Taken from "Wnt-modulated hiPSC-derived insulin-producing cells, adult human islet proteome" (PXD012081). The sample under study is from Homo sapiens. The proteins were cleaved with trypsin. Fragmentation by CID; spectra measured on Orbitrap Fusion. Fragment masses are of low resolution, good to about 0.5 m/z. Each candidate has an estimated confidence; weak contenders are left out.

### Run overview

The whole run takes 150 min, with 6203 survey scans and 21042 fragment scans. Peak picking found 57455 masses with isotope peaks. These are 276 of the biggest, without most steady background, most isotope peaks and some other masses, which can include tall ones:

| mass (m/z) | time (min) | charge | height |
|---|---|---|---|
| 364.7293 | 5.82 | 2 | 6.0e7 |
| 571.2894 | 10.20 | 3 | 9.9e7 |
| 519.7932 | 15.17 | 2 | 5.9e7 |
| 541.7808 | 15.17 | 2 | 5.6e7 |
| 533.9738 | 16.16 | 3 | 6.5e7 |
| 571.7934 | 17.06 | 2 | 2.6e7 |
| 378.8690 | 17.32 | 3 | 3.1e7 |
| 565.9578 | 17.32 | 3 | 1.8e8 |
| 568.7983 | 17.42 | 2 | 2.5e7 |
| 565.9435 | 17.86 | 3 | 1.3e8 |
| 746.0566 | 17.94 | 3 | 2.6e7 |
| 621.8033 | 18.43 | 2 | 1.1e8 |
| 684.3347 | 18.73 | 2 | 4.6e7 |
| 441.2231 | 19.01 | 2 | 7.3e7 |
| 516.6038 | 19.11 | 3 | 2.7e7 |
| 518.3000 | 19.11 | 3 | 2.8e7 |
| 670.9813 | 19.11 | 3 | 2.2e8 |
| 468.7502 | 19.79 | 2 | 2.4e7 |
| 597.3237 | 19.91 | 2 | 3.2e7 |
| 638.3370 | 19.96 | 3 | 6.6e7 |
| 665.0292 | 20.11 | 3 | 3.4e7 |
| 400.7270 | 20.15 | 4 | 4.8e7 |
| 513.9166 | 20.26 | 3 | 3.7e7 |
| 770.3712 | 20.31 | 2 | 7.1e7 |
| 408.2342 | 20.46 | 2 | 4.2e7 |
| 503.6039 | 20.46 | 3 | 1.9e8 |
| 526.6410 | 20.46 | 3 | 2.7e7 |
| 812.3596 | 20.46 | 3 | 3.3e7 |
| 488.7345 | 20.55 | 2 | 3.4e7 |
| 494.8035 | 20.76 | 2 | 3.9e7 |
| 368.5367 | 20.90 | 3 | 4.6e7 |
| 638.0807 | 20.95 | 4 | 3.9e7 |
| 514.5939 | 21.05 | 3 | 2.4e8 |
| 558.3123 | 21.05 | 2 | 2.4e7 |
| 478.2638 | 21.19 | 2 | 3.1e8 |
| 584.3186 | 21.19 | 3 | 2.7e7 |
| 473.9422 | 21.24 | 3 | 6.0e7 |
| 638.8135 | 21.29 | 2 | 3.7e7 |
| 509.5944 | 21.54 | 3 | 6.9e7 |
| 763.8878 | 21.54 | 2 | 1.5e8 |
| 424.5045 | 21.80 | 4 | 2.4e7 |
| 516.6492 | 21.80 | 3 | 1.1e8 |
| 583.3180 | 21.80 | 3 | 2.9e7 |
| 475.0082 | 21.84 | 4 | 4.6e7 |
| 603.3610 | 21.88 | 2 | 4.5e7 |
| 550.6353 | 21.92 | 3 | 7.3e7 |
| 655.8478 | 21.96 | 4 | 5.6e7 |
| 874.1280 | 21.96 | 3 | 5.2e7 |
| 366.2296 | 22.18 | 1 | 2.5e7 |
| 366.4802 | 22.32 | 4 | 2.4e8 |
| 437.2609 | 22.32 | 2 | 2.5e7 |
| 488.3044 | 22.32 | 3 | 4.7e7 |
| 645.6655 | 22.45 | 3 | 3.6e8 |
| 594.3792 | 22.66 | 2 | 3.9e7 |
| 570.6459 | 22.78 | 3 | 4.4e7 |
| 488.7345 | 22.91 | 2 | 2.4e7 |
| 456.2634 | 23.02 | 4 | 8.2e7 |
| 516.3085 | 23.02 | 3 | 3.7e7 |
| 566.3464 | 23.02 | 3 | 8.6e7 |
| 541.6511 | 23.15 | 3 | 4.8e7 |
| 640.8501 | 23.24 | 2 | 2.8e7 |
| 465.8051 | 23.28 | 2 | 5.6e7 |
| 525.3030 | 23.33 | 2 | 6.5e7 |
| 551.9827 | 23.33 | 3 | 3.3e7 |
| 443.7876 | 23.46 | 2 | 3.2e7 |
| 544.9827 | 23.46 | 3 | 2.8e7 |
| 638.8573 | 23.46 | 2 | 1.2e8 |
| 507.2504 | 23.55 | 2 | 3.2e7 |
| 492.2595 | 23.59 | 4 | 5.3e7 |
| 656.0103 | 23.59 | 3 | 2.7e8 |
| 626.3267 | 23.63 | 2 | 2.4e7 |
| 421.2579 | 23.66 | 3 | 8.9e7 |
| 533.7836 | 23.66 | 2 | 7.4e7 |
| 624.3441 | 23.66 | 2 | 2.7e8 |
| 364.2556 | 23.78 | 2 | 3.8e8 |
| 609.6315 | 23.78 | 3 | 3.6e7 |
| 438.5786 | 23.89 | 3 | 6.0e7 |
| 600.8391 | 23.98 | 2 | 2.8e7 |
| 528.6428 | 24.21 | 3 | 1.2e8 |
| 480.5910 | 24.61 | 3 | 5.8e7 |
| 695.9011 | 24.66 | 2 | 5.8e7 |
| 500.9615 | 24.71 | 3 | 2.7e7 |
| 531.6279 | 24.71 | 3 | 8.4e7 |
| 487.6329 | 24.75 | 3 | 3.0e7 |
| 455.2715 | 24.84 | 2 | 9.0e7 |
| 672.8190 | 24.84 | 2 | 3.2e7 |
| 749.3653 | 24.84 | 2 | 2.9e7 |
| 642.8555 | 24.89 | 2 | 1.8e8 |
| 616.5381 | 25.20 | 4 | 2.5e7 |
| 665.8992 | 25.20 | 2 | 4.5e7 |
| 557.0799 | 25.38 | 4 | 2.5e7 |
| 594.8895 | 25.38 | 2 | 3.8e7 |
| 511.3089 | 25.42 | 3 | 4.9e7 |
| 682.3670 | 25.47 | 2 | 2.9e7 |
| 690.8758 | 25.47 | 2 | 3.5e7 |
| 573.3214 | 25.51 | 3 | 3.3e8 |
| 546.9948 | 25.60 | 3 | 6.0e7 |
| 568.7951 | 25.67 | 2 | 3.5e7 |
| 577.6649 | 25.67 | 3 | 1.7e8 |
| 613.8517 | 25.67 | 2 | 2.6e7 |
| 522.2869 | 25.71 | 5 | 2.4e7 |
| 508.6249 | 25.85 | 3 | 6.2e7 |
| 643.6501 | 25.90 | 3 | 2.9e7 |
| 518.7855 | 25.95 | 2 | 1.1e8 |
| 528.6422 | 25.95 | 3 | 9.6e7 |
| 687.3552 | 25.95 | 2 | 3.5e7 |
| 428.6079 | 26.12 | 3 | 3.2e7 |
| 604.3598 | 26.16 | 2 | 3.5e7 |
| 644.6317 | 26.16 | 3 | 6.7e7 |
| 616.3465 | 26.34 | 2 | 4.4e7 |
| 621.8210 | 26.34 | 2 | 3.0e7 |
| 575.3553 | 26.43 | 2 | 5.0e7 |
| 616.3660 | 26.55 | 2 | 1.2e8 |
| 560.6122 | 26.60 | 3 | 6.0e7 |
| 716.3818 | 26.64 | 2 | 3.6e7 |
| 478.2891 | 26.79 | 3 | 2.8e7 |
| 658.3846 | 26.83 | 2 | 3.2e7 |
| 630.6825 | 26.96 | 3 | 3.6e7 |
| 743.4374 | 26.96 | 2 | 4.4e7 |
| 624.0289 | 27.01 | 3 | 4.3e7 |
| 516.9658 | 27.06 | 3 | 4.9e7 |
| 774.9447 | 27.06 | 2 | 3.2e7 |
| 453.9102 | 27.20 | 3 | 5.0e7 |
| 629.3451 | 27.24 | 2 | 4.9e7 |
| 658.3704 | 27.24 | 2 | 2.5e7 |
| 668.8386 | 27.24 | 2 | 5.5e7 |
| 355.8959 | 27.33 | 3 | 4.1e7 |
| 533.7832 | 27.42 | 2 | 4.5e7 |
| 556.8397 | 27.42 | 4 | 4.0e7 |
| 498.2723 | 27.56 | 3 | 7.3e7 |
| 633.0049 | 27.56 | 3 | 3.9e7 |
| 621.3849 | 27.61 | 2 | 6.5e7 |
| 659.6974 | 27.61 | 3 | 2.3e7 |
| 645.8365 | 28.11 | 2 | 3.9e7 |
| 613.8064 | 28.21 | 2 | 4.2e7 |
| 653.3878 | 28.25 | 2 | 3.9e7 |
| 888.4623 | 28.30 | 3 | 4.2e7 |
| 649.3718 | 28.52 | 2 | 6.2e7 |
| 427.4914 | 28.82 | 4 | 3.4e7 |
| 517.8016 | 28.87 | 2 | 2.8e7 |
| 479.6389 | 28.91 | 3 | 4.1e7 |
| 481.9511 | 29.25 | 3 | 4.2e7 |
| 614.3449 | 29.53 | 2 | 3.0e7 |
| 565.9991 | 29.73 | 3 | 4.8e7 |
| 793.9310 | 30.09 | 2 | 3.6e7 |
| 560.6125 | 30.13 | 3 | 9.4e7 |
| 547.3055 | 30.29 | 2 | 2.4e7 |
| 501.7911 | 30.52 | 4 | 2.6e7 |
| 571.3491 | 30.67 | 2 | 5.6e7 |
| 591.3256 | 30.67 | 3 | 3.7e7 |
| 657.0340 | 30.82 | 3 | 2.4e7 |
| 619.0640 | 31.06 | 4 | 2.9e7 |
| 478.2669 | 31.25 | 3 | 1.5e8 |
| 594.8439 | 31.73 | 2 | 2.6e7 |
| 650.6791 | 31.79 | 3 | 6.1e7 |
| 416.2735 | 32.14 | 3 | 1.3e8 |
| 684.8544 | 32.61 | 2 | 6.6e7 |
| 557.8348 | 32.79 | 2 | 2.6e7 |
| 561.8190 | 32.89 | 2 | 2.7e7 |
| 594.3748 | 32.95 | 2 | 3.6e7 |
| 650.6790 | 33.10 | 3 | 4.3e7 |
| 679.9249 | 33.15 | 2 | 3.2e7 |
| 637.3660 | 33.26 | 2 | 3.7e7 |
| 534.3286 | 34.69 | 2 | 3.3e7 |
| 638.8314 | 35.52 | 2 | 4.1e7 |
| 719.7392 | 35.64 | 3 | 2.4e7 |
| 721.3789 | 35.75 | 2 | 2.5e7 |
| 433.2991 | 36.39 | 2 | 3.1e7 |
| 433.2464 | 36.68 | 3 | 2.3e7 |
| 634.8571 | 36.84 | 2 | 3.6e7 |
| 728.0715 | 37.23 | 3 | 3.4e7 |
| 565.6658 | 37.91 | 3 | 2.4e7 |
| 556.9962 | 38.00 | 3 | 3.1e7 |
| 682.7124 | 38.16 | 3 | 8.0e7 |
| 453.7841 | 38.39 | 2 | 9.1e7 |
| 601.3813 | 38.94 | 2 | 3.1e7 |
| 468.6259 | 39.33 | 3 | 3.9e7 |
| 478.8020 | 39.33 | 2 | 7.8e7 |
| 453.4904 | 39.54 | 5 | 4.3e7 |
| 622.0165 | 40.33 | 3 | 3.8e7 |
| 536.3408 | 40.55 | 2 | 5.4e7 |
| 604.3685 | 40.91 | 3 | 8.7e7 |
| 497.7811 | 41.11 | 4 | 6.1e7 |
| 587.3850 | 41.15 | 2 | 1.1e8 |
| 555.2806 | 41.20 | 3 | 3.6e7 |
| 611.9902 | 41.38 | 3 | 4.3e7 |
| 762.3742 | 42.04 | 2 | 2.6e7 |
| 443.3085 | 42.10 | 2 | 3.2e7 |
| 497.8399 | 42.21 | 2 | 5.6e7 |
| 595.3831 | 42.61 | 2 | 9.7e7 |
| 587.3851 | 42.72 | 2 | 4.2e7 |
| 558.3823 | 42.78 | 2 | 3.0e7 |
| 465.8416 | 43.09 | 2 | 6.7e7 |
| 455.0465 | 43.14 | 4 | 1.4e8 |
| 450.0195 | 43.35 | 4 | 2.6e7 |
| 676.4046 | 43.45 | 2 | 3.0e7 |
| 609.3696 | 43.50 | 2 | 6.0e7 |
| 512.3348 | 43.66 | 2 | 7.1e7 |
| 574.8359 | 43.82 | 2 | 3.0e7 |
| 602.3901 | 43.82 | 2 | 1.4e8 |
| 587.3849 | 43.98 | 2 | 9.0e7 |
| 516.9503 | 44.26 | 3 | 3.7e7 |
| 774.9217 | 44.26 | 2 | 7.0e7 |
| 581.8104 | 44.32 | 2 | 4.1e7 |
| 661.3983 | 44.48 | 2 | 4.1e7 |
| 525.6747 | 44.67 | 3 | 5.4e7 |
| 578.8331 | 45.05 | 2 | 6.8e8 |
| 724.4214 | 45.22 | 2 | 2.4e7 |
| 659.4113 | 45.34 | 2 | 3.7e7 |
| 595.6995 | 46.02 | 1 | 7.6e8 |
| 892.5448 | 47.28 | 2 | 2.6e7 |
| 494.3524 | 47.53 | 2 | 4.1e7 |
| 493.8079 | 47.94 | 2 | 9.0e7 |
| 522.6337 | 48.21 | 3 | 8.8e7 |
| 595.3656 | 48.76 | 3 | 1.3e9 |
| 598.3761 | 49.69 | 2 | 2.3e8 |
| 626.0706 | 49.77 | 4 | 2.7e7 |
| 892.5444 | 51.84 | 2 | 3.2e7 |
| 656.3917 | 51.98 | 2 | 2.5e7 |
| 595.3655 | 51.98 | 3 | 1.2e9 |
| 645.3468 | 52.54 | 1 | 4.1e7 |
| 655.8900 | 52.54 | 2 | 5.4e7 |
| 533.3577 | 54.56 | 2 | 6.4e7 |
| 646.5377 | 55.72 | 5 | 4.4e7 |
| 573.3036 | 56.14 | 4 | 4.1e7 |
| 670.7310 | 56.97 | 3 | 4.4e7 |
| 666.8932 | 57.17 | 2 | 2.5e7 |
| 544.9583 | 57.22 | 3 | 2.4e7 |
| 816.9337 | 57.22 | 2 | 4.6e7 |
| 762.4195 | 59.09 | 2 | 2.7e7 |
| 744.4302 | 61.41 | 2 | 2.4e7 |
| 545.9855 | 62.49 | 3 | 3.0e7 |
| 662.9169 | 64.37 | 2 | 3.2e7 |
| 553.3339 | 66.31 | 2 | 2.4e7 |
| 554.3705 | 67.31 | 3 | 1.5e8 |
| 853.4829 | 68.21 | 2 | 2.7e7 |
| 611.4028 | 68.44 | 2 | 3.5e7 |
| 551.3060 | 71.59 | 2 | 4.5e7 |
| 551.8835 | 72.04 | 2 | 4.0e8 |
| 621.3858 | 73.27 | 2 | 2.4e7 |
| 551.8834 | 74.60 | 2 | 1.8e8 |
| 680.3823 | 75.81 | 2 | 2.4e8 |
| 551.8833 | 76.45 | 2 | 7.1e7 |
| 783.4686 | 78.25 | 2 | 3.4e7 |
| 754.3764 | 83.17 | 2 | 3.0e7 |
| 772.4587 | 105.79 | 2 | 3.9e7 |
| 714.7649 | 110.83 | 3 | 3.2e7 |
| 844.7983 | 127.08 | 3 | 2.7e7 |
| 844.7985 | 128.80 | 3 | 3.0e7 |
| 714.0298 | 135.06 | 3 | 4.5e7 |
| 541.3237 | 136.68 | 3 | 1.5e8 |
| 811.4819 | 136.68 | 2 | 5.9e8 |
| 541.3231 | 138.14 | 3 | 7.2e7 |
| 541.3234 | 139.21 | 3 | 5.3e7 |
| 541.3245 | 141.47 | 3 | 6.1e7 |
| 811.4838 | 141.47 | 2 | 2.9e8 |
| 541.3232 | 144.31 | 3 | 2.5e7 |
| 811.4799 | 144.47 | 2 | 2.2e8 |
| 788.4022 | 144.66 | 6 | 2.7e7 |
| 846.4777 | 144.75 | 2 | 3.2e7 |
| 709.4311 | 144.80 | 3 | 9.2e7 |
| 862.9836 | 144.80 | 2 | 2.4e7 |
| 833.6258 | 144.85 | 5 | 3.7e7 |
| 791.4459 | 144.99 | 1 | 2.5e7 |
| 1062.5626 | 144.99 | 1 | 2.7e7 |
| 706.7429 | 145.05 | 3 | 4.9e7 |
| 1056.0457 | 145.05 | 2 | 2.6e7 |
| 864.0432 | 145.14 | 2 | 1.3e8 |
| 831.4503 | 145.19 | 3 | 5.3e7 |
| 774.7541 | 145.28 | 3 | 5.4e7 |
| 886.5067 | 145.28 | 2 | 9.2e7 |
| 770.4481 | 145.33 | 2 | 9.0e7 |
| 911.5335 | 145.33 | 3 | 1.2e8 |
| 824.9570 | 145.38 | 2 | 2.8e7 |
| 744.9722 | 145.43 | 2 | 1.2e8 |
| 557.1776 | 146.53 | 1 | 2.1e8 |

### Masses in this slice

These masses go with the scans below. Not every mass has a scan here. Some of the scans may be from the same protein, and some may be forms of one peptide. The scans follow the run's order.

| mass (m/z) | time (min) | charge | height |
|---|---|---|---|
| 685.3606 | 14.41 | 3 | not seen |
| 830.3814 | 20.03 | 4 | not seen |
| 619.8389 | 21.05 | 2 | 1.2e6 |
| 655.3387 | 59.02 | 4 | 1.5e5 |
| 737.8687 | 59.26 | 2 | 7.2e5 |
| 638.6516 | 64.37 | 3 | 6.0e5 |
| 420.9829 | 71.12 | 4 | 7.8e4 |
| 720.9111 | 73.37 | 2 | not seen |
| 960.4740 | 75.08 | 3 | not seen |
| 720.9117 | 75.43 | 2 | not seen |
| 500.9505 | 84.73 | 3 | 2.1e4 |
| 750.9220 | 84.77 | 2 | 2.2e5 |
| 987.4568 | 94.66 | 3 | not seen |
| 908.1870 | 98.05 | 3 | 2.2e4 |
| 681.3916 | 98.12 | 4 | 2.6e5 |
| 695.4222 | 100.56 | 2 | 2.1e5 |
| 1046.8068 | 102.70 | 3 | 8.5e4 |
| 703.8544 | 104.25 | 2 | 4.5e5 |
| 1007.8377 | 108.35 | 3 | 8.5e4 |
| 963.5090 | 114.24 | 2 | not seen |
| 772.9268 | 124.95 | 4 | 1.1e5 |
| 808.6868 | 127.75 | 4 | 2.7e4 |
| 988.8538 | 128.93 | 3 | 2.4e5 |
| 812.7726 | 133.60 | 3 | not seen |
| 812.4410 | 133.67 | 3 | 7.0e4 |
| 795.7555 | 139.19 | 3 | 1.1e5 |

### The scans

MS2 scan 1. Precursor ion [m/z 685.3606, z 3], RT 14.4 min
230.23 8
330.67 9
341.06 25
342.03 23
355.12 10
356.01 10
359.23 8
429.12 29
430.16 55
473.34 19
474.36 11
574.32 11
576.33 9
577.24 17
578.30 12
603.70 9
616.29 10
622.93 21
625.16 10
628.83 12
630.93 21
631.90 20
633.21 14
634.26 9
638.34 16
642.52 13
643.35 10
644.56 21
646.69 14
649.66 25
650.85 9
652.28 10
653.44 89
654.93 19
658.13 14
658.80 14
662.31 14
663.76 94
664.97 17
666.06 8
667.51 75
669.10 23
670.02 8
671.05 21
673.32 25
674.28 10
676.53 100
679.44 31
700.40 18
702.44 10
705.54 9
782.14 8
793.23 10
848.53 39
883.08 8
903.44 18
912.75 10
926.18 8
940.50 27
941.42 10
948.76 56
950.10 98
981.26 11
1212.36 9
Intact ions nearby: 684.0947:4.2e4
Match: (tmt)-ESQQSNFGTGEQK(tmt)R (confidence 0.99)
Protein: AF4/FMR2 family member 4 (AFF4, Q9UHB7)
Ion assignments: 330.67 (y3^2), 359.23 (b1), 574.32 (b3), 576.33 (y8^2), 633.21 (b10^2 or y9^2), 642.52 (y3-H2O), 676.53 (y10^2), 679.44 (precursor-H2O^3), 702.44 (b4), 848.53 (y13^2), 903.44 (b6), 940.50 (b13^2)

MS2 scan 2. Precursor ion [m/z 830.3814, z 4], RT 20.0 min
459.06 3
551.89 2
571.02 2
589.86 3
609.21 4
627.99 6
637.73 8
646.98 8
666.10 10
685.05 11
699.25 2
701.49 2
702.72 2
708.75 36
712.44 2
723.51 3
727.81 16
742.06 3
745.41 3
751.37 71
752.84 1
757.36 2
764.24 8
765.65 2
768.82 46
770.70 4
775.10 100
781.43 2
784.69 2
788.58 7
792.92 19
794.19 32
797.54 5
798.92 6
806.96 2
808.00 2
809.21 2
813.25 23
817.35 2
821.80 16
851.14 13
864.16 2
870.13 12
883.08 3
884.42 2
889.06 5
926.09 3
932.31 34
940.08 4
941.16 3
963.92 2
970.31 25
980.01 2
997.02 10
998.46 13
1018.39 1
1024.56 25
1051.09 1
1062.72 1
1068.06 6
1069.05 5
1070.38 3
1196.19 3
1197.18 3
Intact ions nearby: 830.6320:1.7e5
Match: (tmt)-LK(tmt)TDNAGDQHGGGGGGGGGAGAAGGGGGGENYDD (confidence 0.99)
Protein: Heterogeneous nuclear ribonucleoprotein L (HNRNPL, P14866)
Ion assignments: 768.82 (y7), 883.08 (y9), 940.08 (y10), 997.02 (y11), 998.46 (b18^2), 1068.06 (y12), 1196.19 (y14)

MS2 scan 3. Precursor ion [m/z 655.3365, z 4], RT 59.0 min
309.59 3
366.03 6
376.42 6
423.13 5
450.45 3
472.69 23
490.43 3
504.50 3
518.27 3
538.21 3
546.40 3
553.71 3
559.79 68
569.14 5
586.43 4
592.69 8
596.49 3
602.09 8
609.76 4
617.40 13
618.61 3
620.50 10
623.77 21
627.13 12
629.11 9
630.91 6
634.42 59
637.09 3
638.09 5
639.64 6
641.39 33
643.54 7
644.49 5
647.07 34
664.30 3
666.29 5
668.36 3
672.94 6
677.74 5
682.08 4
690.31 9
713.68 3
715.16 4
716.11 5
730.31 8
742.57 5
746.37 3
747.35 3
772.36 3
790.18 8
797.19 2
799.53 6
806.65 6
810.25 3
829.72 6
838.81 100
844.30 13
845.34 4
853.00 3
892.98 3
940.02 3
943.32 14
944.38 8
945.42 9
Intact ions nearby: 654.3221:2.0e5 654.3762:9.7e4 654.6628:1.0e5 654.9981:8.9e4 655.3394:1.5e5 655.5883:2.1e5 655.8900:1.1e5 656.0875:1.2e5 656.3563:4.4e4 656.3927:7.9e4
Match: (tmt)-QC(cam)VINVPSLC(cam)GM(ox)DHTEK(tmt)R (confidence 0.99)
Protein: Protein kinase C alpha type (PRKCA, P17252)
Ion assignments: 518.27 (b2), 617.40 (b3), 620.50 (b9^2), 690.31 (y9^2), 730.31 (b4), 746.37 (y10^2), 790.18 (y11^2), 838.81 (y12^2), 844.30 (b5), 845.34 (b5+i), 943.32 (b6), 944.38 (b6+i), 945.42 (y14^2)

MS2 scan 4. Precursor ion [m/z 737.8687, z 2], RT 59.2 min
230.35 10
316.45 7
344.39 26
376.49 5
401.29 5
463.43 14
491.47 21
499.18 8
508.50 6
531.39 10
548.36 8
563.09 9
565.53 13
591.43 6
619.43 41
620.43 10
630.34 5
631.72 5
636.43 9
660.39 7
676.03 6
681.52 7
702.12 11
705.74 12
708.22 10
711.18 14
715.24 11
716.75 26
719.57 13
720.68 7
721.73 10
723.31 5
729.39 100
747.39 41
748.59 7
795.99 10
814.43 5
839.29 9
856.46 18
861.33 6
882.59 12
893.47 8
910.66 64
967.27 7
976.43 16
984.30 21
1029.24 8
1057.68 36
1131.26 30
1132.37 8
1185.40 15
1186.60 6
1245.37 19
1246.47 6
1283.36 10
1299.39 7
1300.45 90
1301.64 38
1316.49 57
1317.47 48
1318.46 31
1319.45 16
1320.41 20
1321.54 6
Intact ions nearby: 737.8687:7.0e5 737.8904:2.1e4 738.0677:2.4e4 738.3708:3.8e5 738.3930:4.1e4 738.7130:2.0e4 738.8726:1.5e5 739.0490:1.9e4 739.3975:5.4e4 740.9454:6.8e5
Match: (tmt)-NFQQYFQDR (confidence 0.99)
Protein: Lipase maturation factor 1 (LMF1, Q96S06)
Ion assignments: 316.45 (a1), 344.39 (b1), 401.29 (y3-NH3), 463.43 (a2), 491.47 (b2), 548.36 (y4-NH3), 565.53 (y4), 591.43 (a3), 619.43 (b3), 620.43 (b3+i), 747.39 (b4), 748.59 (b4+i), 856.46 (y6), 893.47 (b5-NH3), 910.66 (b5), 984.30 (y7), 1057.68 (b6), 1131.26 (y8), 1132.37 (y8+i), 1300.45 (b8), 1301.64 (b8+i)

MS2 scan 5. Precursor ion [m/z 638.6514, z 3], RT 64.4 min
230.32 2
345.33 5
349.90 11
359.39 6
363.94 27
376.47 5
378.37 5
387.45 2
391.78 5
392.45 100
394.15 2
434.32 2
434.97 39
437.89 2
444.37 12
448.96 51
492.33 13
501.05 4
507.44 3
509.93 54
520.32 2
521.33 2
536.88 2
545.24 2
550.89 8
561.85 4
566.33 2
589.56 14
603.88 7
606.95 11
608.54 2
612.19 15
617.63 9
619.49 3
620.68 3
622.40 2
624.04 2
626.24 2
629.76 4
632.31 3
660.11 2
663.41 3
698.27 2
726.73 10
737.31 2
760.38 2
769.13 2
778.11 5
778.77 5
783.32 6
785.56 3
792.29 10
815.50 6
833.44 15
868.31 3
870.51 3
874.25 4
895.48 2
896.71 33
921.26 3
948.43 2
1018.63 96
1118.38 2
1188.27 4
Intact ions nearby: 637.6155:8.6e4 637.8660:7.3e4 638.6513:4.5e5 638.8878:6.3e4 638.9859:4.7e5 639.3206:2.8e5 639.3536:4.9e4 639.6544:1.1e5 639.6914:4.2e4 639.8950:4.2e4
Match: (tmt)-DFPHGIPEC(cam)GTDALR (confidence 0.99)
Protein: Valine--tRNA ligase, mitochondrial (VARS2, Q5ST30)
Ion assignments: 345.33 (b1), 359.39 (y3), 363.94 (b4^2), 392.45 (b5^2), 448.96 (b6^2), 492.33 (b2), 509.93 (y9^2), 566.33 (y10^2), 589.56 (b3), 663.41 (y12^2), 726.73 (b4), 778.77 (b12^2), 785.56 (y14^2), 792.29 (y7), 870.51 (b14^2), 896.71 (b6), 1018.63 (y9)

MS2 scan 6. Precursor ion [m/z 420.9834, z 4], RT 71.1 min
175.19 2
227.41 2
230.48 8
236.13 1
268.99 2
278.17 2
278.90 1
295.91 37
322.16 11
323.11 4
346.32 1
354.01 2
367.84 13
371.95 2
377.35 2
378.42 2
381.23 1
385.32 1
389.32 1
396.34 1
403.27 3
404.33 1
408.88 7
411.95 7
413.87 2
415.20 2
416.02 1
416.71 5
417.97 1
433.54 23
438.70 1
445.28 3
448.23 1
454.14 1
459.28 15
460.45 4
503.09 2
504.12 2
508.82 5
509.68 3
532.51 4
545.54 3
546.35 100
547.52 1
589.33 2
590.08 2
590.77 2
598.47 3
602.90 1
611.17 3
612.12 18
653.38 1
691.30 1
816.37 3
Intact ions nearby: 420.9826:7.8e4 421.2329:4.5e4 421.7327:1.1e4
Match: (tmt)-FK(tmt)MPEMHFR (confidence 0.99)
Protein: Neuroblast differentiation-associated protein AHNAK (AHNAK, Q09666)
Ion assignments: 175.19 (y1), 295.91 (y4^2), 322.16 (y2), 367.84 (b2^2), 408.88 (y6^2), 433.54 (b3^2), 459.28 (y3), 460.45 (y3+i), 546.35 (b5^2), 612.12 (b6^2), 816.37 (y6)

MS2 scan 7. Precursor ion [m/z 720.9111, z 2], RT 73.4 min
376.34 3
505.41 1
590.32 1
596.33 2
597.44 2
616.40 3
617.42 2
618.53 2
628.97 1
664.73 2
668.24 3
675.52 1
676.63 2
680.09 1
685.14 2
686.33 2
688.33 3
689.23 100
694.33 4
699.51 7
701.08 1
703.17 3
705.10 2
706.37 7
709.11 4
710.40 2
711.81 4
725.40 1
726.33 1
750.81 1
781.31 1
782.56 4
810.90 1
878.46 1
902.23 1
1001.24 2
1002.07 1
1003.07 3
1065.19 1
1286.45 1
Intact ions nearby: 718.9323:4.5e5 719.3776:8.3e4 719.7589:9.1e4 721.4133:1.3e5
Match: (tmt)-GEM(ox)FILEK(tmt) (confidence 0.90)
Protein: Beta-crystallin B1 (CRYBB1, P53674)
Ion assignments: 376.34 (y1), 711.81 (precursor-H2O^2)

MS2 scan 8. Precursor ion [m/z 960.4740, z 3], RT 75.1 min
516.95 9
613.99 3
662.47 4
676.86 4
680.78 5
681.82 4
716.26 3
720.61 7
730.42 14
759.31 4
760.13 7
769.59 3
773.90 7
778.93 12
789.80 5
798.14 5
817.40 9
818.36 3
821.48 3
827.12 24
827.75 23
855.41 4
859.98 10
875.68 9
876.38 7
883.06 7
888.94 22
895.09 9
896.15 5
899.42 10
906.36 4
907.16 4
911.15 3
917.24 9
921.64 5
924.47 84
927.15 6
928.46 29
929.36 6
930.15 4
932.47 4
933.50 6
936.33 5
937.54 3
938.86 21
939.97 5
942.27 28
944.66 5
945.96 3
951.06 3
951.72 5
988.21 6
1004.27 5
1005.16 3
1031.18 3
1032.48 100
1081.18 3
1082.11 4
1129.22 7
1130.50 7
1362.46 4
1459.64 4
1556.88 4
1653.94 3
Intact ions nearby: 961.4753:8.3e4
Match: (tmt)-YGPQYGHPPPPPPPPEYGPHADSPV (confidence 0.90)
Protein: Heterogeneous nuclear ribonucleoprotein L (HNRNPL, P14866)
Ion assignments: 516.95 (b7^2), 730.42 (y14^2), 759.31 (b12^2), 778.93 (y8 or y15^2), 827.12 (y16^2), 859.98 (b22^3), 875.68 (y17^2), 888.94 (b23^3), 895.09 (b6), 896.15 (b6+i), 924.47 (y18^2), 942.27 (y9), 1032.48 (b7), 1129.22 (b8), 1362.46 (y13)

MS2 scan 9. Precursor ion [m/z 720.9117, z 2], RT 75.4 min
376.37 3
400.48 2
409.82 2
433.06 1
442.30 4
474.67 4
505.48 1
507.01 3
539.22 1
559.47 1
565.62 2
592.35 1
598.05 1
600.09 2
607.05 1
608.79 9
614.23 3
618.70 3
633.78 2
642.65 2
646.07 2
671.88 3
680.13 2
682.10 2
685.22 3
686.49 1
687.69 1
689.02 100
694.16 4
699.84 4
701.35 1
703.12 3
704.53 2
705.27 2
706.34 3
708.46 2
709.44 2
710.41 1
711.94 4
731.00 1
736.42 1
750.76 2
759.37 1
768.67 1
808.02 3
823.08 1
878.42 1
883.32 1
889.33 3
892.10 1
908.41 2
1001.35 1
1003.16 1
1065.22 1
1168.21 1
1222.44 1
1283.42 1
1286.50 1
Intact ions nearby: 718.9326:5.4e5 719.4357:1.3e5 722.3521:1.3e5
Match: (tmt)-GEM(ox)FILEK(tmt) (confidence 0.90)
Protein: Beta-crystallin B1 (CRYBB1, P53674)
Ion assignments: 376.37 (y1), 711.94 (precursor-H2O^2)

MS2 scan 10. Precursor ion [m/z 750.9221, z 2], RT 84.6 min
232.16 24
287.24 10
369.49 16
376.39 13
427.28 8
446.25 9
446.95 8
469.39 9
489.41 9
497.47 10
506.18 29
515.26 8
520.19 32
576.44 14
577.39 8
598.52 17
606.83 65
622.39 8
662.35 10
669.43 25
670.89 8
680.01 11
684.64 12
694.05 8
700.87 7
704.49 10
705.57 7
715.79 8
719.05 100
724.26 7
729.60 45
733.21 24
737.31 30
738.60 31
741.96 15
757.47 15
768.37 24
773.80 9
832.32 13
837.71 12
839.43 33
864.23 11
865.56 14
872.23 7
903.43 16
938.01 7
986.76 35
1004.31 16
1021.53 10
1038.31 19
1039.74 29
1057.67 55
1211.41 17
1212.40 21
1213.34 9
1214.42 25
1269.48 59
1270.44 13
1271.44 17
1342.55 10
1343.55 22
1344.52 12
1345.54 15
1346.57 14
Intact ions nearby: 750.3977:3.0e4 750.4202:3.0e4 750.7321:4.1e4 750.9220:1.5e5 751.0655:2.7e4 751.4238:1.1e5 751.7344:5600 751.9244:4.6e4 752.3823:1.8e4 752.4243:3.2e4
Match: (tmt)-GPITAVAFAPDGR (confidence 0.99)
Protein: WD repeat-containing protein 7 (WDR7, Q9Y4E6)
Ion assignments: 232.16 (y2), 287.24 (b1), 427.28 (y4-NH3), 469.39 (a3), 497.47 (b3), 515.26 (y5), 662.35 (y6), 669.43 (b5), 733.21 (y7), 741.96 (precursor-H2O^2), 768.37 (b6), 832.32 (y8), 839.43 (b7), 903.43 (y9), 986.76 (b8), 1004.31 (y10), 1057.67 (b9), 1214.42 (y12), 1269.48 (b11), 1270.44 (b11+i)

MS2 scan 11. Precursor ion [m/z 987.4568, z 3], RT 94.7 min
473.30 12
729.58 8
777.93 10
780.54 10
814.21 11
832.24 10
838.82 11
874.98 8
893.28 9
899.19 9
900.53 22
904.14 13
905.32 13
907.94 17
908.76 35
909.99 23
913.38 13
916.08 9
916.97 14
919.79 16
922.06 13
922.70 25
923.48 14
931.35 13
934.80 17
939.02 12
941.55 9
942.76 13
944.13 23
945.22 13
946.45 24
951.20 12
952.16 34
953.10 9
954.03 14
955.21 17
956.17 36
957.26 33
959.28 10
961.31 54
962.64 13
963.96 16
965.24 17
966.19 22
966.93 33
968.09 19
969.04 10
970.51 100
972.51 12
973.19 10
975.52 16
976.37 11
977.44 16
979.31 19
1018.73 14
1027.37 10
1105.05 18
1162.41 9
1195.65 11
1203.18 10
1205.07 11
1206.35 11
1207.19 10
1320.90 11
Match: (tmt)-VEALQEGPGGC(cam)GATAQSPLPC(cam)SSTAGDN (confidence 0.60)
Protein: Isoform 2 of Jerky protein homolog (JRK, O75564-2), if the peptide is right
Ion assignments: 814.21 (b15^2), 899.19 (b6), 907.94 (y9), 956.17 (b7), 961.31 (b18-H2O^2), 970.51 (b18^2), 1205.07 (y12)

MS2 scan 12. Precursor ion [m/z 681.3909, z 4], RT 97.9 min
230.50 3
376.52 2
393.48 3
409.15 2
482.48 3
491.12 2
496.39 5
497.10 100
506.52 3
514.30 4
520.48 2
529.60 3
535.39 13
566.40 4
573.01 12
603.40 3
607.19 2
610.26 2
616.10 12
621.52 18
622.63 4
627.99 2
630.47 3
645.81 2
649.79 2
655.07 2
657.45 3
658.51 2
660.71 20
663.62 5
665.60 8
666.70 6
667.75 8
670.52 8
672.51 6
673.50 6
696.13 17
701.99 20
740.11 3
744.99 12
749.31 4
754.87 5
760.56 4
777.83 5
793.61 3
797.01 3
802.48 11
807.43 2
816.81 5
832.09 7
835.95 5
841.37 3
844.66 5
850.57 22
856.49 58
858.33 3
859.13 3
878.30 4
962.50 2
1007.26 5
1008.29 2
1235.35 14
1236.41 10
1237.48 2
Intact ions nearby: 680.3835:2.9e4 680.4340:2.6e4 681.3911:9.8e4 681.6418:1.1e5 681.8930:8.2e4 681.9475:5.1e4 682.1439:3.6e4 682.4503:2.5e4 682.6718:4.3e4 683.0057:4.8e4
Match: (tmt)-YIDQEELN(deam)K(tmt)TK(tmt)PIWTR (confidence 0.85)
Protein: Heat shock protein HSP 90-beta (HSP90AB1, P08238) (or a close relative)
Ion assignments: 497.10 (y8^3), 535.39 (y9^3), 573.01 (y10^3), 616.10 (y11^3), 621.52 (b3), 622.63 (b3+i), 672.51 (y5), 749.31 (b4), 797.01 (b9^2), 802.48 (y9^2), 878.30 (b5), 1235.35 (b8), 1236.41 (b8+i)

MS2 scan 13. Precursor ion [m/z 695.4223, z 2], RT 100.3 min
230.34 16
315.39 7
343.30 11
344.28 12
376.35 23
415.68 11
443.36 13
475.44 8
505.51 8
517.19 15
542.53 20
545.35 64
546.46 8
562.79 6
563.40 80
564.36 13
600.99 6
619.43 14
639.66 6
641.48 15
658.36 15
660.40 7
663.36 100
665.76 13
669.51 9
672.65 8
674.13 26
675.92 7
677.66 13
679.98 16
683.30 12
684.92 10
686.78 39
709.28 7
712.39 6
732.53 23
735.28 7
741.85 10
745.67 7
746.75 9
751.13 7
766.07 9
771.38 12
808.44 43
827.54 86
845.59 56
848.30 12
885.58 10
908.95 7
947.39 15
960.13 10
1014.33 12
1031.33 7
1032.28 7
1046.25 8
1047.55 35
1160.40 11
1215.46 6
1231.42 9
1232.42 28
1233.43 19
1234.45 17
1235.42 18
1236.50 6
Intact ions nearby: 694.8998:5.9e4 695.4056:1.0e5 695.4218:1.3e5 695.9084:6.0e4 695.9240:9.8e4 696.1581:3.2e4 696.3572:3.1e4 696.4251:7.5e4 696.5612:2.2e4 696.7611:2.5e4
Match: (tmt)-LSDILNEK(tmt) (confidence 0.99)
Protein: Fanconi anemia group I protein (FANCI, Q9NVI1)
Ion assignments: 315.39 (a1), 343.30 (b1), 376.35 (y1), 505.51 (y2), 545.35 (b3), 546.46 (b3+i), 619.43 (y3), 658.36 (b4), 686.78 (precursor-H2O^2), 732.53 (y4), 845.59 (y5), 885.58 (b6), 1047.55 (y7)

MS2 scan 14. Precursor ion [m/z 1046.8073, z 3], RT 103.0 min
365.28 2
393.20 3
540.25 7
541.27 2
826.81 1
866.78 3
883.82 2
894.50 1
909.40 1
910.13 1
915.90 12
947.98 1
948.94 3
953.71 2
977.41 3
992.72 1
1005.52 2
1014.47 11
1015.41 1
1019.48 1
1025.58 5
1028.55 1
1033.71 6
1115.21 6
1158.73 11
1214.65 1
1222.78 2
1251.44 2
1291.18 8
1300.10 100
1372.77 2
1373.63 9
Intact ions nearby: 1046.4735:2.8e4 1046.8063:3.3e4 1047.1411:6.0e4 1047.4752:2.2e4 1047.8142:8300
Match: QPAIMPGQSYGLEDGSC(cam)SYK(tmt)DFSESR (confidence 0.90)
Protein: Heterogeneous nuclear ribonucleoprotein L (HNRNPL, P14866)
Ion assignments: 393.20 (b4-NH3), 866.78 (y21^3), 1033.71 (y16^2), 1115.21 (y17^2), 1158.73 (y18^2)

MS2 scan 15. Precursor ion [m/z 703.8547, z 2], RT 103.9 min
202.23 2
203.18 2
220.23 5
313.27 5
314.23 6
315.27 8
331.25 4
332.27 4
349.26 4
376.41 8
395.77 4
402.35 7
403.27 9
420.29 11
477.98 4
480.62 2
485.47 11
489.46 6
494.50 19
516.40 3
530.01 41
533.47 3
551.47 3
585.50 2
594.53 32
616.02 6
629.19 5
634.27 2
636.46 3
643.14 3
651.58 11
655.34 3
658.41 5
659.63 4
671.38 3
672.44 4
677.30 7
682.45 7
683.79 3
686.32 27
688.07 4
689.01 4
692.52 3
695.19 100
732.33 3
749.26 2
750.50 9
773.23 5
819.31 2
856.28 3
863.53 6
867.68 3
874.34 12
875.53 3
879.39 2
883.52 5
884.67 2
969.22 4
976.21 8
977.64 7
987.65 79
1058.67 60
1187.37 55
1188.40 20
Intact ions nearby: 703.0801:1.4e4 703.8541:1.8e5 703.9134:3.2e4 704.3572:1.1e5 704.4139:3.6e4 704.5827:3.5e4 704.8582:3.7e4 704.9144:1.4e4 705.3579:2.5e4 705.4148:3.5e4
Match: (tmt)-WIEDTIAENS (confidence 0.99)
Protein: Kallikrein-1 (KLK1, P06870)
Ion assignments: 202.23 (y2-H2O), 220.23 (y2), 331.25 (y3-H2O), 349.26 (y3), 403.27 (y4-NH3), 420.29 (y4), 516.40 (y5-NH3), 533.47 (y5), 658.41 (b3), 695.19 (precursor-H2O^2), 732.33 (y7-NH3), 874.34 (b5), 875.53 (b5+i), 987.65 (b6), 1058.67 (b7)

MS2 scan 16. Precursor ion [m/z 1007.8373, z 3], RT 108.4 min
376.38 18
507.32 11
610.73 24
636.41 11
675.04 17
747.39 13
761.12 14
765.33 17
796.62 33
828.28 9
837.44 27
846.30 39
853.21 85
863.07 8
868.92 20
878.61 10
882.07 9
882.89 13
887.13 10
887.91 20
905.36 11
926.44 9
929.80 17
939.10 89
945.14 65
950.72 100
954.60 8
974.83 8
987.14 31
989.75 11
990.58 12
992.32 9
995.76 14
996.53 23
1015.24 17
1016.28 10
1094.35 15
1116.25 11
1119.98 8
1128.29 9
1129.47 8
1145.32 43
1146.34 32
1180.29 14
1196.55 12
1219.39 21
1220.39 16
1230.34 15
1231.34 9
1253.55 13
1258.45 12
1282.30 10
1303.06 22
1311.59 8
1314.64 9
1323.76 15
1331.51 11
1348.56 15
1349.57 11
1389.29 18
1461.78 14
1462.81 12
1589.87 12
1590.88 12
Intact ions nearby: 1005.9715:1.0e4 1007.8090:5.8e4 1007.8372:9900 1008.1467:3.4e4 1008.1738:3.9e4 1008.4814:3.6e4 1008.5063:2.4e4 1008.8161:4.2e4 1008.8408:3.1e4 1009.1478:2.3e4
Match: (tmt)-TSSLESASNIELQTTNTSYEEMK(tmt) (confidence 0.99)
Protein: Lipopolysaccharide-responsive and beige-like anchor protein (LRBA, P50851)
Ion assignments: 376.38 (y1), 507.32 (y2), 636.41 (y3), 675.04 (b11^2), 747.39 (b5 or y4-H2O), 765.33 (y4), 837.44 (y12^2), 846.30 (b14^2), 905.36 (b7), 992.32 (b8), 1015.24 (y6 or y15^2), 1094.35 (y17^2), 1116.25 (y7), 1119.98 (b19-H2O^2), 1219.39 (b10), 1220.39 (b10+i), 1230.34 (y8), 1231.34 (y8+i), 1303.06 (y21^2), 1323.76 (b22^2), 1331.51 (y9), 1348.56 (b11), 1349.57 (b11+i), 1461.78 (b12), 1462.81 (b12+i), 1589.87 (b13), 1590.88 (b13+i)

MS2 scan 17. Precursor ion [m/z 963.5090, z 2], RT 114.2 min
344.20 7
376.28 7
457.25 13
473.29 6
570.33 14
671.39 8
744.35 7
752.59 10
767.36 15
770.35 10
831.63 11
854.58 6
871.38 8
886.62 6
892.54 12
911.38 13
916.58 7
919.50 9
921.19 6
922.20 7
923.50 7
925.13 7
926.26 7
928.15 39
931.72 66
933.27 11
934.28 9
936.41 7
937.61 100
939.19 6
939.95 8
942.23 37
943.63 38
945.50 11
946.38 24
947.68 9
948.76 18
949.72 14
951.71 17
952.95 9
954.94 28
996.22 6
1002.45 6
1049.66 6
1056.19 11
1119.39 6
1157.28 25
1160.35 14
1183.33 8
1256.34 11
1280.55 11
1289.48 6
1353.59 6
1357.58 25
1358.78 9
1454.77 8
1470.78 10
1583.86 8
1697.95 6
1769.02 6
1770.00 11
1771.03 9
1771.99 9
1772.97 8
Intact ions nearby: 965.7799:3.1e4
Match: (tmt)-NETGLSVAASSLFTSGR (confidence 0.90)
Protein: Hormone-sensitive lipase (LIPE, Q05469)
Ion assignments: 344.20 (b1), 473.29 (b2), 744.35 (b5), 767.36 (y7), 831.63 (b6), 854.58 (y8)

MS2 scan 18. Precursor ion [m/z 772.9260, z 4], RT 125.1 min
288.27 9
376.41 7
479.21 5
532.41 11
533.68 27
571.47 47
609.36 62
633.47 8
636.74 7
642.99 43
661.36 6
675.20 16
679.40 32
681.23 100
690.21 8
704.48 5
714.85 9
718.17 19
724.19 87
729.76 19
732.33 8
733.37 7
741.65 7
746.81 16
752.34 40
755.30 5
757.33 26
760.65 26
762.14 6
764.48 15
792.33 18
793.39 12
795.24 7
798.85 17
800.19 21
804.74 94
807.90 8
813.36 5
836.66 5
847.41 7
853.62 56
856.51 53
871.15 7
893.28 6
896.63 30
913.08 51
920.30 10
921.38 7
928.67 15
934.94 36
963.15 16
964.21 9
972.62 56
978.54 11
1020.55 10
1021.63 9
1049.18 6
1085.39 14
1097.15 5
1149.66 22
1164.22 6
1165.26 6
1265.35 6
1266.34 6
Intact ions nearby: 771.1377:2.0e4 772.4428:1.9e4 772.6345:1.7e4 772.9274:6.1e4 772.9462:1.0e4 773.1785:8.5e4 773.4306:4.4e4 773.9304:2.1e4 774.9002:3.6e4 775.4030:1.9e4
Match: (tmt)-RK(tmt)PAPAQLNYLLTDEQIM(ox)EDLR (confidence 0.99)
Protein: Sin3 histone deacetylase corepressor complex component SDS3 (SUDS3, Q9H7L9)
Ion assignments: 288.27 (y2), 532.41 (y4), 571.47 (b11^3), 633.47 (y10^2), 679.40 (y5), 718.17 (b9^2), 724.19 (b15^3), 746.81 (y12^2), 792.33 (y6), 793.39 (y6+i), 853.62 (b18^3), 856.51 (b11^2), 920.30 (y7), 921.38 (y7+i), 934.94 (b20^3), 963.15 (b13^2), 972.62 (b21^3), 1020.55 (b14^2), 1085.39 (b15^2)

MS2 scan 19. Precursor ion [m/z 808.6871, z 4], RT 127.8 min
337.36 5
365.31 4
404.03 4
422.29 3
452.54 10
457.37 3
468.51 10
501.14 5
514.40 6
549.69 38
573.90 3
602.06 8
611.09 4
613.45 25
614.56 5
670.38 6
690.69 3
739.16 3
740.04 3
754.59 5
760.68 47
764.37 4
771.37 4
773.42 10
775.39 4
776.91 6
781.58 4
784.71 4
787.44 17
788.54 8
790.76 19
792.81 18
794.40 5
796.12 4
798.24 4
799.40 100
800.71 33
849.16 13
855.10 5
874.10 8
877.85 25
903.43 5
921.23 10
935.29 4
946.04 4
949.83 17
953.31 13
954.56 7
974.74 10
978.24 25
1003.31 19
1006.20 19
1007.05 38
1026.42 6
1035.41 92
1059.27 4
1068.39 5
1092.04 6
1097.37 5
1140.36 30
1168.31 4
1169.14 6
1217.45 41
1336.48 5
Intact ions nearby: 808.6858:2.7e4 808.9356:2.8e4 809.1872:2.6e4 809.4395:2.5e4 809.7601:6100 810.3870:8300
Match: (tmt)-GGLGVGEPGPLGGGGSGGPQM(ox)GLPPPPPALRPR (confidence 0.99)
Protein: PDZ domain-containing protein GIPC1 (GIPC1, O14908)
Ion assignments: 452.54 (y8^2), 457.37 (b3), 514.40 (b4), 549.69 (y10^2), 613.45 (b5), 614.56 (b5+i), 670.38 (b6), 760.68 (y24^3), 799.40 (b7), 849.16 (y16^2), 877.85 (y17^2), 903.43 (y8), 921.23 (y18^2), 949.83 (y19^2), 953.31 (b9), 978.24 (y20^2), 1006.20 (y21^2), 1035.41 (y22^2), 1140.36 (y24^2), 1217.45 (y26^2)

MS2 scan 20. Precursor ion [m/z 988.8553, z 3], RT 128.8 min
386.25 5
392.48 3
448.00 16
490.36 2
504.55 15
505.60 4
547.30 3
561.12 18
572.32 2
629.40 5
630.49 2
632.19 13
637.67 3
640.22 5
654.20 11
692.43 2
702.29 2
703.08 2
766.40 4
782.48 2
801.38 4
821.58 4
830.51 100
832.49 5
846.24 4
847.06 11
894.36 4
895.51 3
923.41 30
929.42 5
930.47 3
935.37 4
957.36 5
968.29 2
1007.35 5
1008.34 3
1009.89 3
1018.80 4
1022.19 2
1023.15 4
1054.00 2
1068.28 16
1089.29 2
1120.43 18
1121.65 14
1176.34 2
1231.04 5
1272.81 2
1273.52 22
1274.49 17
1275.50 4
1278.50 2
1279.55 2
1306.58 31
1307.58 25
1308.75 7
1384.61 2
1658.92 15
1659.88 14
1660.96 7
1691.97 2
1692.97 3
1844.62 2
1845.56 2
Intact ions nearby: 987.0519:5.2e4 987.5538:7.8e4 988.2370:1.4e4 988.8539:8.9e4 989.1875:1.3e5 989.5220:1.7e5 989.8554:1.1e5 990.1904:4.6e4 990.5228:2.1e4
Match: (tmt)-TGLQHQIIWPC(cam)QPSC(cam)VPLDEK(tmt) (confidence 0.99)
Protein: Arylsulfatase B (ARSB, P15848)
Ion assignments: 448.00 (b6^2), 504.55 (b7^2), 561.12 (b8^2), 629.40 (b4), 630.49 (b4+i), 654.20 (b9^2), 702.29 (b10^2), 766.40 (b5), 782.48 (b11^2), 830.51 (y5), 846.24 (b12^2), 894.36 (b6), 895.51 (b6+i), 923.41 (y13^2), 929.42 (y6), 930.47 (y6+i), 1007.35 (b7), 1008.34 (b7+i), 1068.28 (b16^2), 1089.29 (y7), 1120.43 (b8), 1176.34 (y8), 1273.52 (y9), 1274.49 (y9+i), 1306.58 (b9), 1307.58 (b9+i), 1658.92 (y12), 1659.88 (y12+i), 1844.62 (y13), 1845.56 (y13+i)

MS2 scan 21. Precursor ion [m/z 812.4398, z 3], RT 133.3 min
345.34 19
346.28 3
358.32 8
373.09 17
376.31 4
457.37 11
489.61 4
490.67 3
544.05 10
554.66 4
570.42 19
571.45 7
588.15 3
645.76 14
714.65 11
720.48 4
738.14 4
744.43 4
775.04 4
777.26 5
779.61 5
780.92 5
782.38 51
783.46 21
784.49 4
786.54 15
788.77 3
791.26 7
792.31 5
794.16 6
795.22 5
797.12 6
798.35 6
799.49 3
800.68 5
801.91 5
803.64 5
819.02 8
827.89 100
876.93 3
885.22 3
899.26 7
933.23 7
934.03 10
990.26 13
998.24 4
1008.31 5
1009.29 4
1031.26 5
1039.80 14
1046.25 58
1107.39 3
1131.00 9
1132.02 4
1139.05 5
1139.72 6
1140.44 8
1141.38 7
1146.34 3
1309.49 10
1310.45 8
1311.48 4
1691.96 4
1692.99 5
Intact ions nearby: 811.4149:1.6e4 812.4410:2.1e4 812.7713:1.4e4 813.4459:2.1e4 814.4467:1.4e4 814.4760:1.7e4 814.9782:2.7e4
Match: (tmt)-QVLPDPEVLEAVGDRQDGLR (confidence 0.99)
Protein: Pre-B-cell leukemia transcription factor-interacting protein 1 (PBXIP1, Q96AQ6)
Ion assignments: 345.34 (y3), 358.32 (b1), 373.09 (y6^2), 457.37 (b2), 544.05 (y10^2), 570.42 (b3), 571.45 (b3+i), 714.65 (y13^2), 744.43 (y6), 782.38 (b5), 783.46 (b5+i), 827.89 (y15^2), 885.22 (y16^2), 990.26 (y18^2), 1039.80 (y19^2), 1046.25 (b17^2), 1131.00 (b19^2), 1691.96 (b14), 1692.99 (b14+i)

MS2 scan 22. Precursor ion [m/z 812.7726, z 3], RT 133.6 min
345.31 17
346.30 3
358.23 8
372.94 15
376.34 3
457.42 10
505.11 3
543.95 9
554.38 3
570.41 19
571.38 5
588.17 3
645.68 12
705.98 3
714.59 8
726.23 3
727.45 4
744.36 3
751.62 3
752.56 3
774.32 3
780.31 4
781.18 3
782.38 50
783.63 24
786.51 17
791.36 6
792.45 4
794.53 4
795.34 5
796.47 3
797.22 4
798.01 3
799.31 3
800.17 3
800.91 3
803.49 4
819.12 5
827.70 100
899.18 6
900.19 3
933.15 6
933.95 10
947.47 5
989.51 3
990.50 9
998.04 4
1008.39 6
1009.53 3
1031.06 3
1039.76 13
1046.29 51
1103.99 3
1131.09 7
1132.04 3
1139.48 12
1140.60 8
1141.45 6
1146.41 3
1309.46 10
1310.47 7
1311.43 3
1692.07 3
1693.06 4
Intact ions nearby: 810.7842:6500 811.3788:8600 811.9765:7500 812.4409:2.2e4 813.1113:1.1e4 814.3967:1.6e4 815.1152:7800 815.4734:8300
Match: (tmt)-QVLPDPEVLEAVGDRQDGLR isolated at M+1 (confidence 0.85)
Protein: Pre-B-cell leukemia transcription factor-interacting protein 1 (PBXIP1, Q96AQ6)
Ion assignments: 345.31 (y3), 358.23 (b1), 372.94 (y6^2), 457.42 (b2), 543.95 (y10^2), 570.41 (b3), 588.17 (y5), 714.59 (y13^2), 727.45 (y6-NH3), 744.36 (y6), 751.62 (b12-H2O^2), 782.38 (b5), 827.70 (y15^2), 933.95 (y17^2), 990.50 (b7-H2O or y18^2), 1008.39 (b7), 1009.53 (b7+i), 1039.76 (y19^2), 1046.29 (b17^2), 1131.09 (b19^2), 1692.07 (b14), 1693.06 (b14+i)

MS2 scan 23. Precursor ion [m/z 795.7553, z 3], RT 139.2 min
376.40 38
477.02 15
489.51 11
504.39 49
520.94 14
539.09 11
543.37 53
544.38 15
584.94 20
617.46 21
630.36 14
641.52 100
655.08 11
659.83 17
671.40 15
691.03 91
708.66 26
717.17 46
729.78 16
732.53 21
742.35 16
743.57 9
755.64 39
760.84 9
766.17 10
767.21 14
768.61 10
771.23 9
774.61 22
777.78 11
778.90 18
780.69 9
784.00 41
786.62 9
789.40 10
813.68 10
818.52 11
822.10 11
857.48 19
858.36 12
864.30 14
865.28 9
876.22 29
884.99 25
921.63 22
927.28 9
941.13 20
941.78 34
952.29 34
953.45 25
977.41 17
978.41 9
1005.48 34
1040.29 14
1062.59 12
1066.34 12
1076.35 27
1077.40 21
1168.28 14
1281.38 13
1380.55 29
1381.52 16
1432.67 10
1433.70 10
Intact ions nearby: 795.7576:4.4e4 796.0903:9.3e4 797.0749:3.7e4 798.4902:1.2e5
Match: (tmt)-IYTC(cam)C(cam)IQLVESGDLQK(tmt) (confidence 0.99)
Protein: Fanconi anemia group I protein (FANCI, Q9NVI1)
Ion assignments: 376.40 (y1), 504.39 (y2), 617.46 (y3), 641.52 (b8^2), 691.03 (b9^2), 732.53 (y4), 755.64 (b10^2), 789.40 (y5), 818.52 (b12-H2O^2), 884.99 (b13^2), 927.28 (b5), 941.78 (b14^2), 1005.48 (y7), 1380.55 (b9), 1381.52 (b9+i)

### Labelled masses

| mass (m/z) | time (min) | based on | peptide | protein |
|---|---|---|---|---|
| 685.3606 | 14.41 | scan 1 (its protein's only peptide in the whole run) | (tmt)-ESQQSNFGTGEQK(tmt)R | AFF4 (rests on one peptide) |
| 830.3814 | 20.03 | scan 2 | (tmt)-LK(tmt)TDNAGDQHGGGGGGGGGAGAAGGGGGGENYDD | HNRNPL |
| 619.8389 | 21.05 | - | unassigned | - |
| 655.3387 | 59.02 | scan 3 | (tmt)-QC(cam)VINVPSLC(cam)GM(ox)DHTEK(tmt)R | PRKCA |
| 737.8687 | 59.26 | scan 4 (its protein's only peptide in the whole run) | (tmt)-NFQQYFQDR | LMF1 (rests on one peptide) |
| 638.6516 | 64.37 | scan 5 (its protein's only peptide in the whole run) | (tmt)-DFPHGIPEC(cam)GTDALR | VARS2 (rests on one peptide) |
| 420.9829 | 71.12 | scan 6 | (tmt)-FK(tmt)MPEMHFR | AHNAK |
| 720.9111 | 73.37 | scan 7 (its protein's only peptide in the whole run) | (tmt)-GEM(ox)FILEK(tmt) | CRYBB1 (rests on one peptide) |
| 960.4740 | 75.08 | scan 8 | (tmt)-YGPQYGHPPPPPPPPEYGPHADSPV | HNRNPL |
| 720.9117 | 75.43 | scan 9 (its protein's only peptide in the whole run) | (tmt)-GEM(ox)FILEK(tmt) | CRYBB1 (rests on one peptide) |
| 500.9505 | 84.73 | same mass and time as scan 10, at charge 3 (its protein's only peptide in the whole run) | (tmt)-GPITAVAFAPDGR | WDR7 (rests on one peptide) |
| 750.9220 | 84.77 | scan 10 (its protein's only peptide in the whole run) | (tmt)-GPITAVAFAPDGR | WDR7 (rests on one peptide) |
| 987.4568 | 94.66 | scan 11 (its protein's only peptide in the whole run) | (tmt)-VEALQEGPGGC(cam)GATAQSPLPC(cam)SSTAGDN (uncertain) | JRK, if the peptide is right (rests on one peptide) |
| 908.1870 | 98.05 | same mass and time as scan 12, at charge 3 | (tmt)-YIDQEELN(deam)K(tmt)TK(tmt)PIWTR | HSP90AB1 (or a close relative) |
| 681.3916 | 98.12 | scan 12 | (tmt)-YIDQEELN(deam)K(tmt)TK(tmt)PIWTR | HSP90AB1 (or a close relative) |
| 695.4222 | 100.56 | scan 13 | (tmt)-LSDILNEK(tmt) | FANCI |
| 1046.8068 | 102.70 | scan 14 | QPAIMPGQSYGLEDGSC(cam)SYK(tmt)DFSESR | HNRNPL |
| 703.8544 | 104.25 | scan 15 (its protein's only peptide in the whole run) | (tmt)-WIEDTIAENS | KLK1 (rests on one peptide) |
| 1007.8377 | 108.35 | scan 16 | (tmt)-TSSLESASNIELQTTNTSYEEMK(tmt) | LRBA |
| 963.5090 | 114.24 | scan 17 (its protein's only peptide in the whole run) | (tmt)-NETGLSVAASSLFTSGR | LIPE (rests on one peptide) |
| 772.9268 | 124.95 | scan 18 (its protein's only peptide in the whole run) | (tmt)-RK(tmt)PAPAQLNYLLTDEQIM(ox)EDLR | SUDS3 (rests on one peptide) |
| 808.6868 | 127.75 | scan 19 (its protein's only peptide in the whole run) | (tmt)-GGLGVGEPGPLGGGGSGGPQM(ox)GLPPPPPALRPR | GIPC1 (rests on one peptide) |
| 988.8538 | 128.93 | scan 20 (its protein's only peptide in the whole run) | (tmt)-TGLQHQIIWPC(cam)QPSC(cam)VPLDEK(tmt) | ARSB (rests on one peptide) |
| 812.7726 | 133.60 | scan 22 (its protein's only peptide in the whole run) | (tmt)-QVLPDPEVLEAVGDRQDGLR isolated at M+1 | PBXIP1 (rests on one peptide) |
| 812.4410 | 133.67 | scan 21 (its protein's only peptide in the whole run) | (tmt)-QVLPDPEVLEAVGDRQDGLR | PBXIP1 (rests on one peptide) |
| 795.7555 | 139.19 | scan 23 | (tmt)-IYTC(cam)C(cam)IQLVESGDLQK(tmt) | FANCI |

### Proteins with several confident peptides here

- Scans 2, 8 and 14: 3 peptides of Heterogeneous nuclear ribonucleoprotein L (HNRNPL, P14866). These scans cover residues 61-94, 359-383 and 456-481 of its 589 residues.
- Scans 13 and 23: 2 peptides of Fanconi anemia group I protein (FANCI, Q9NVI1). These scans cover residues 68-83 and 781-788 of its 1328 residues.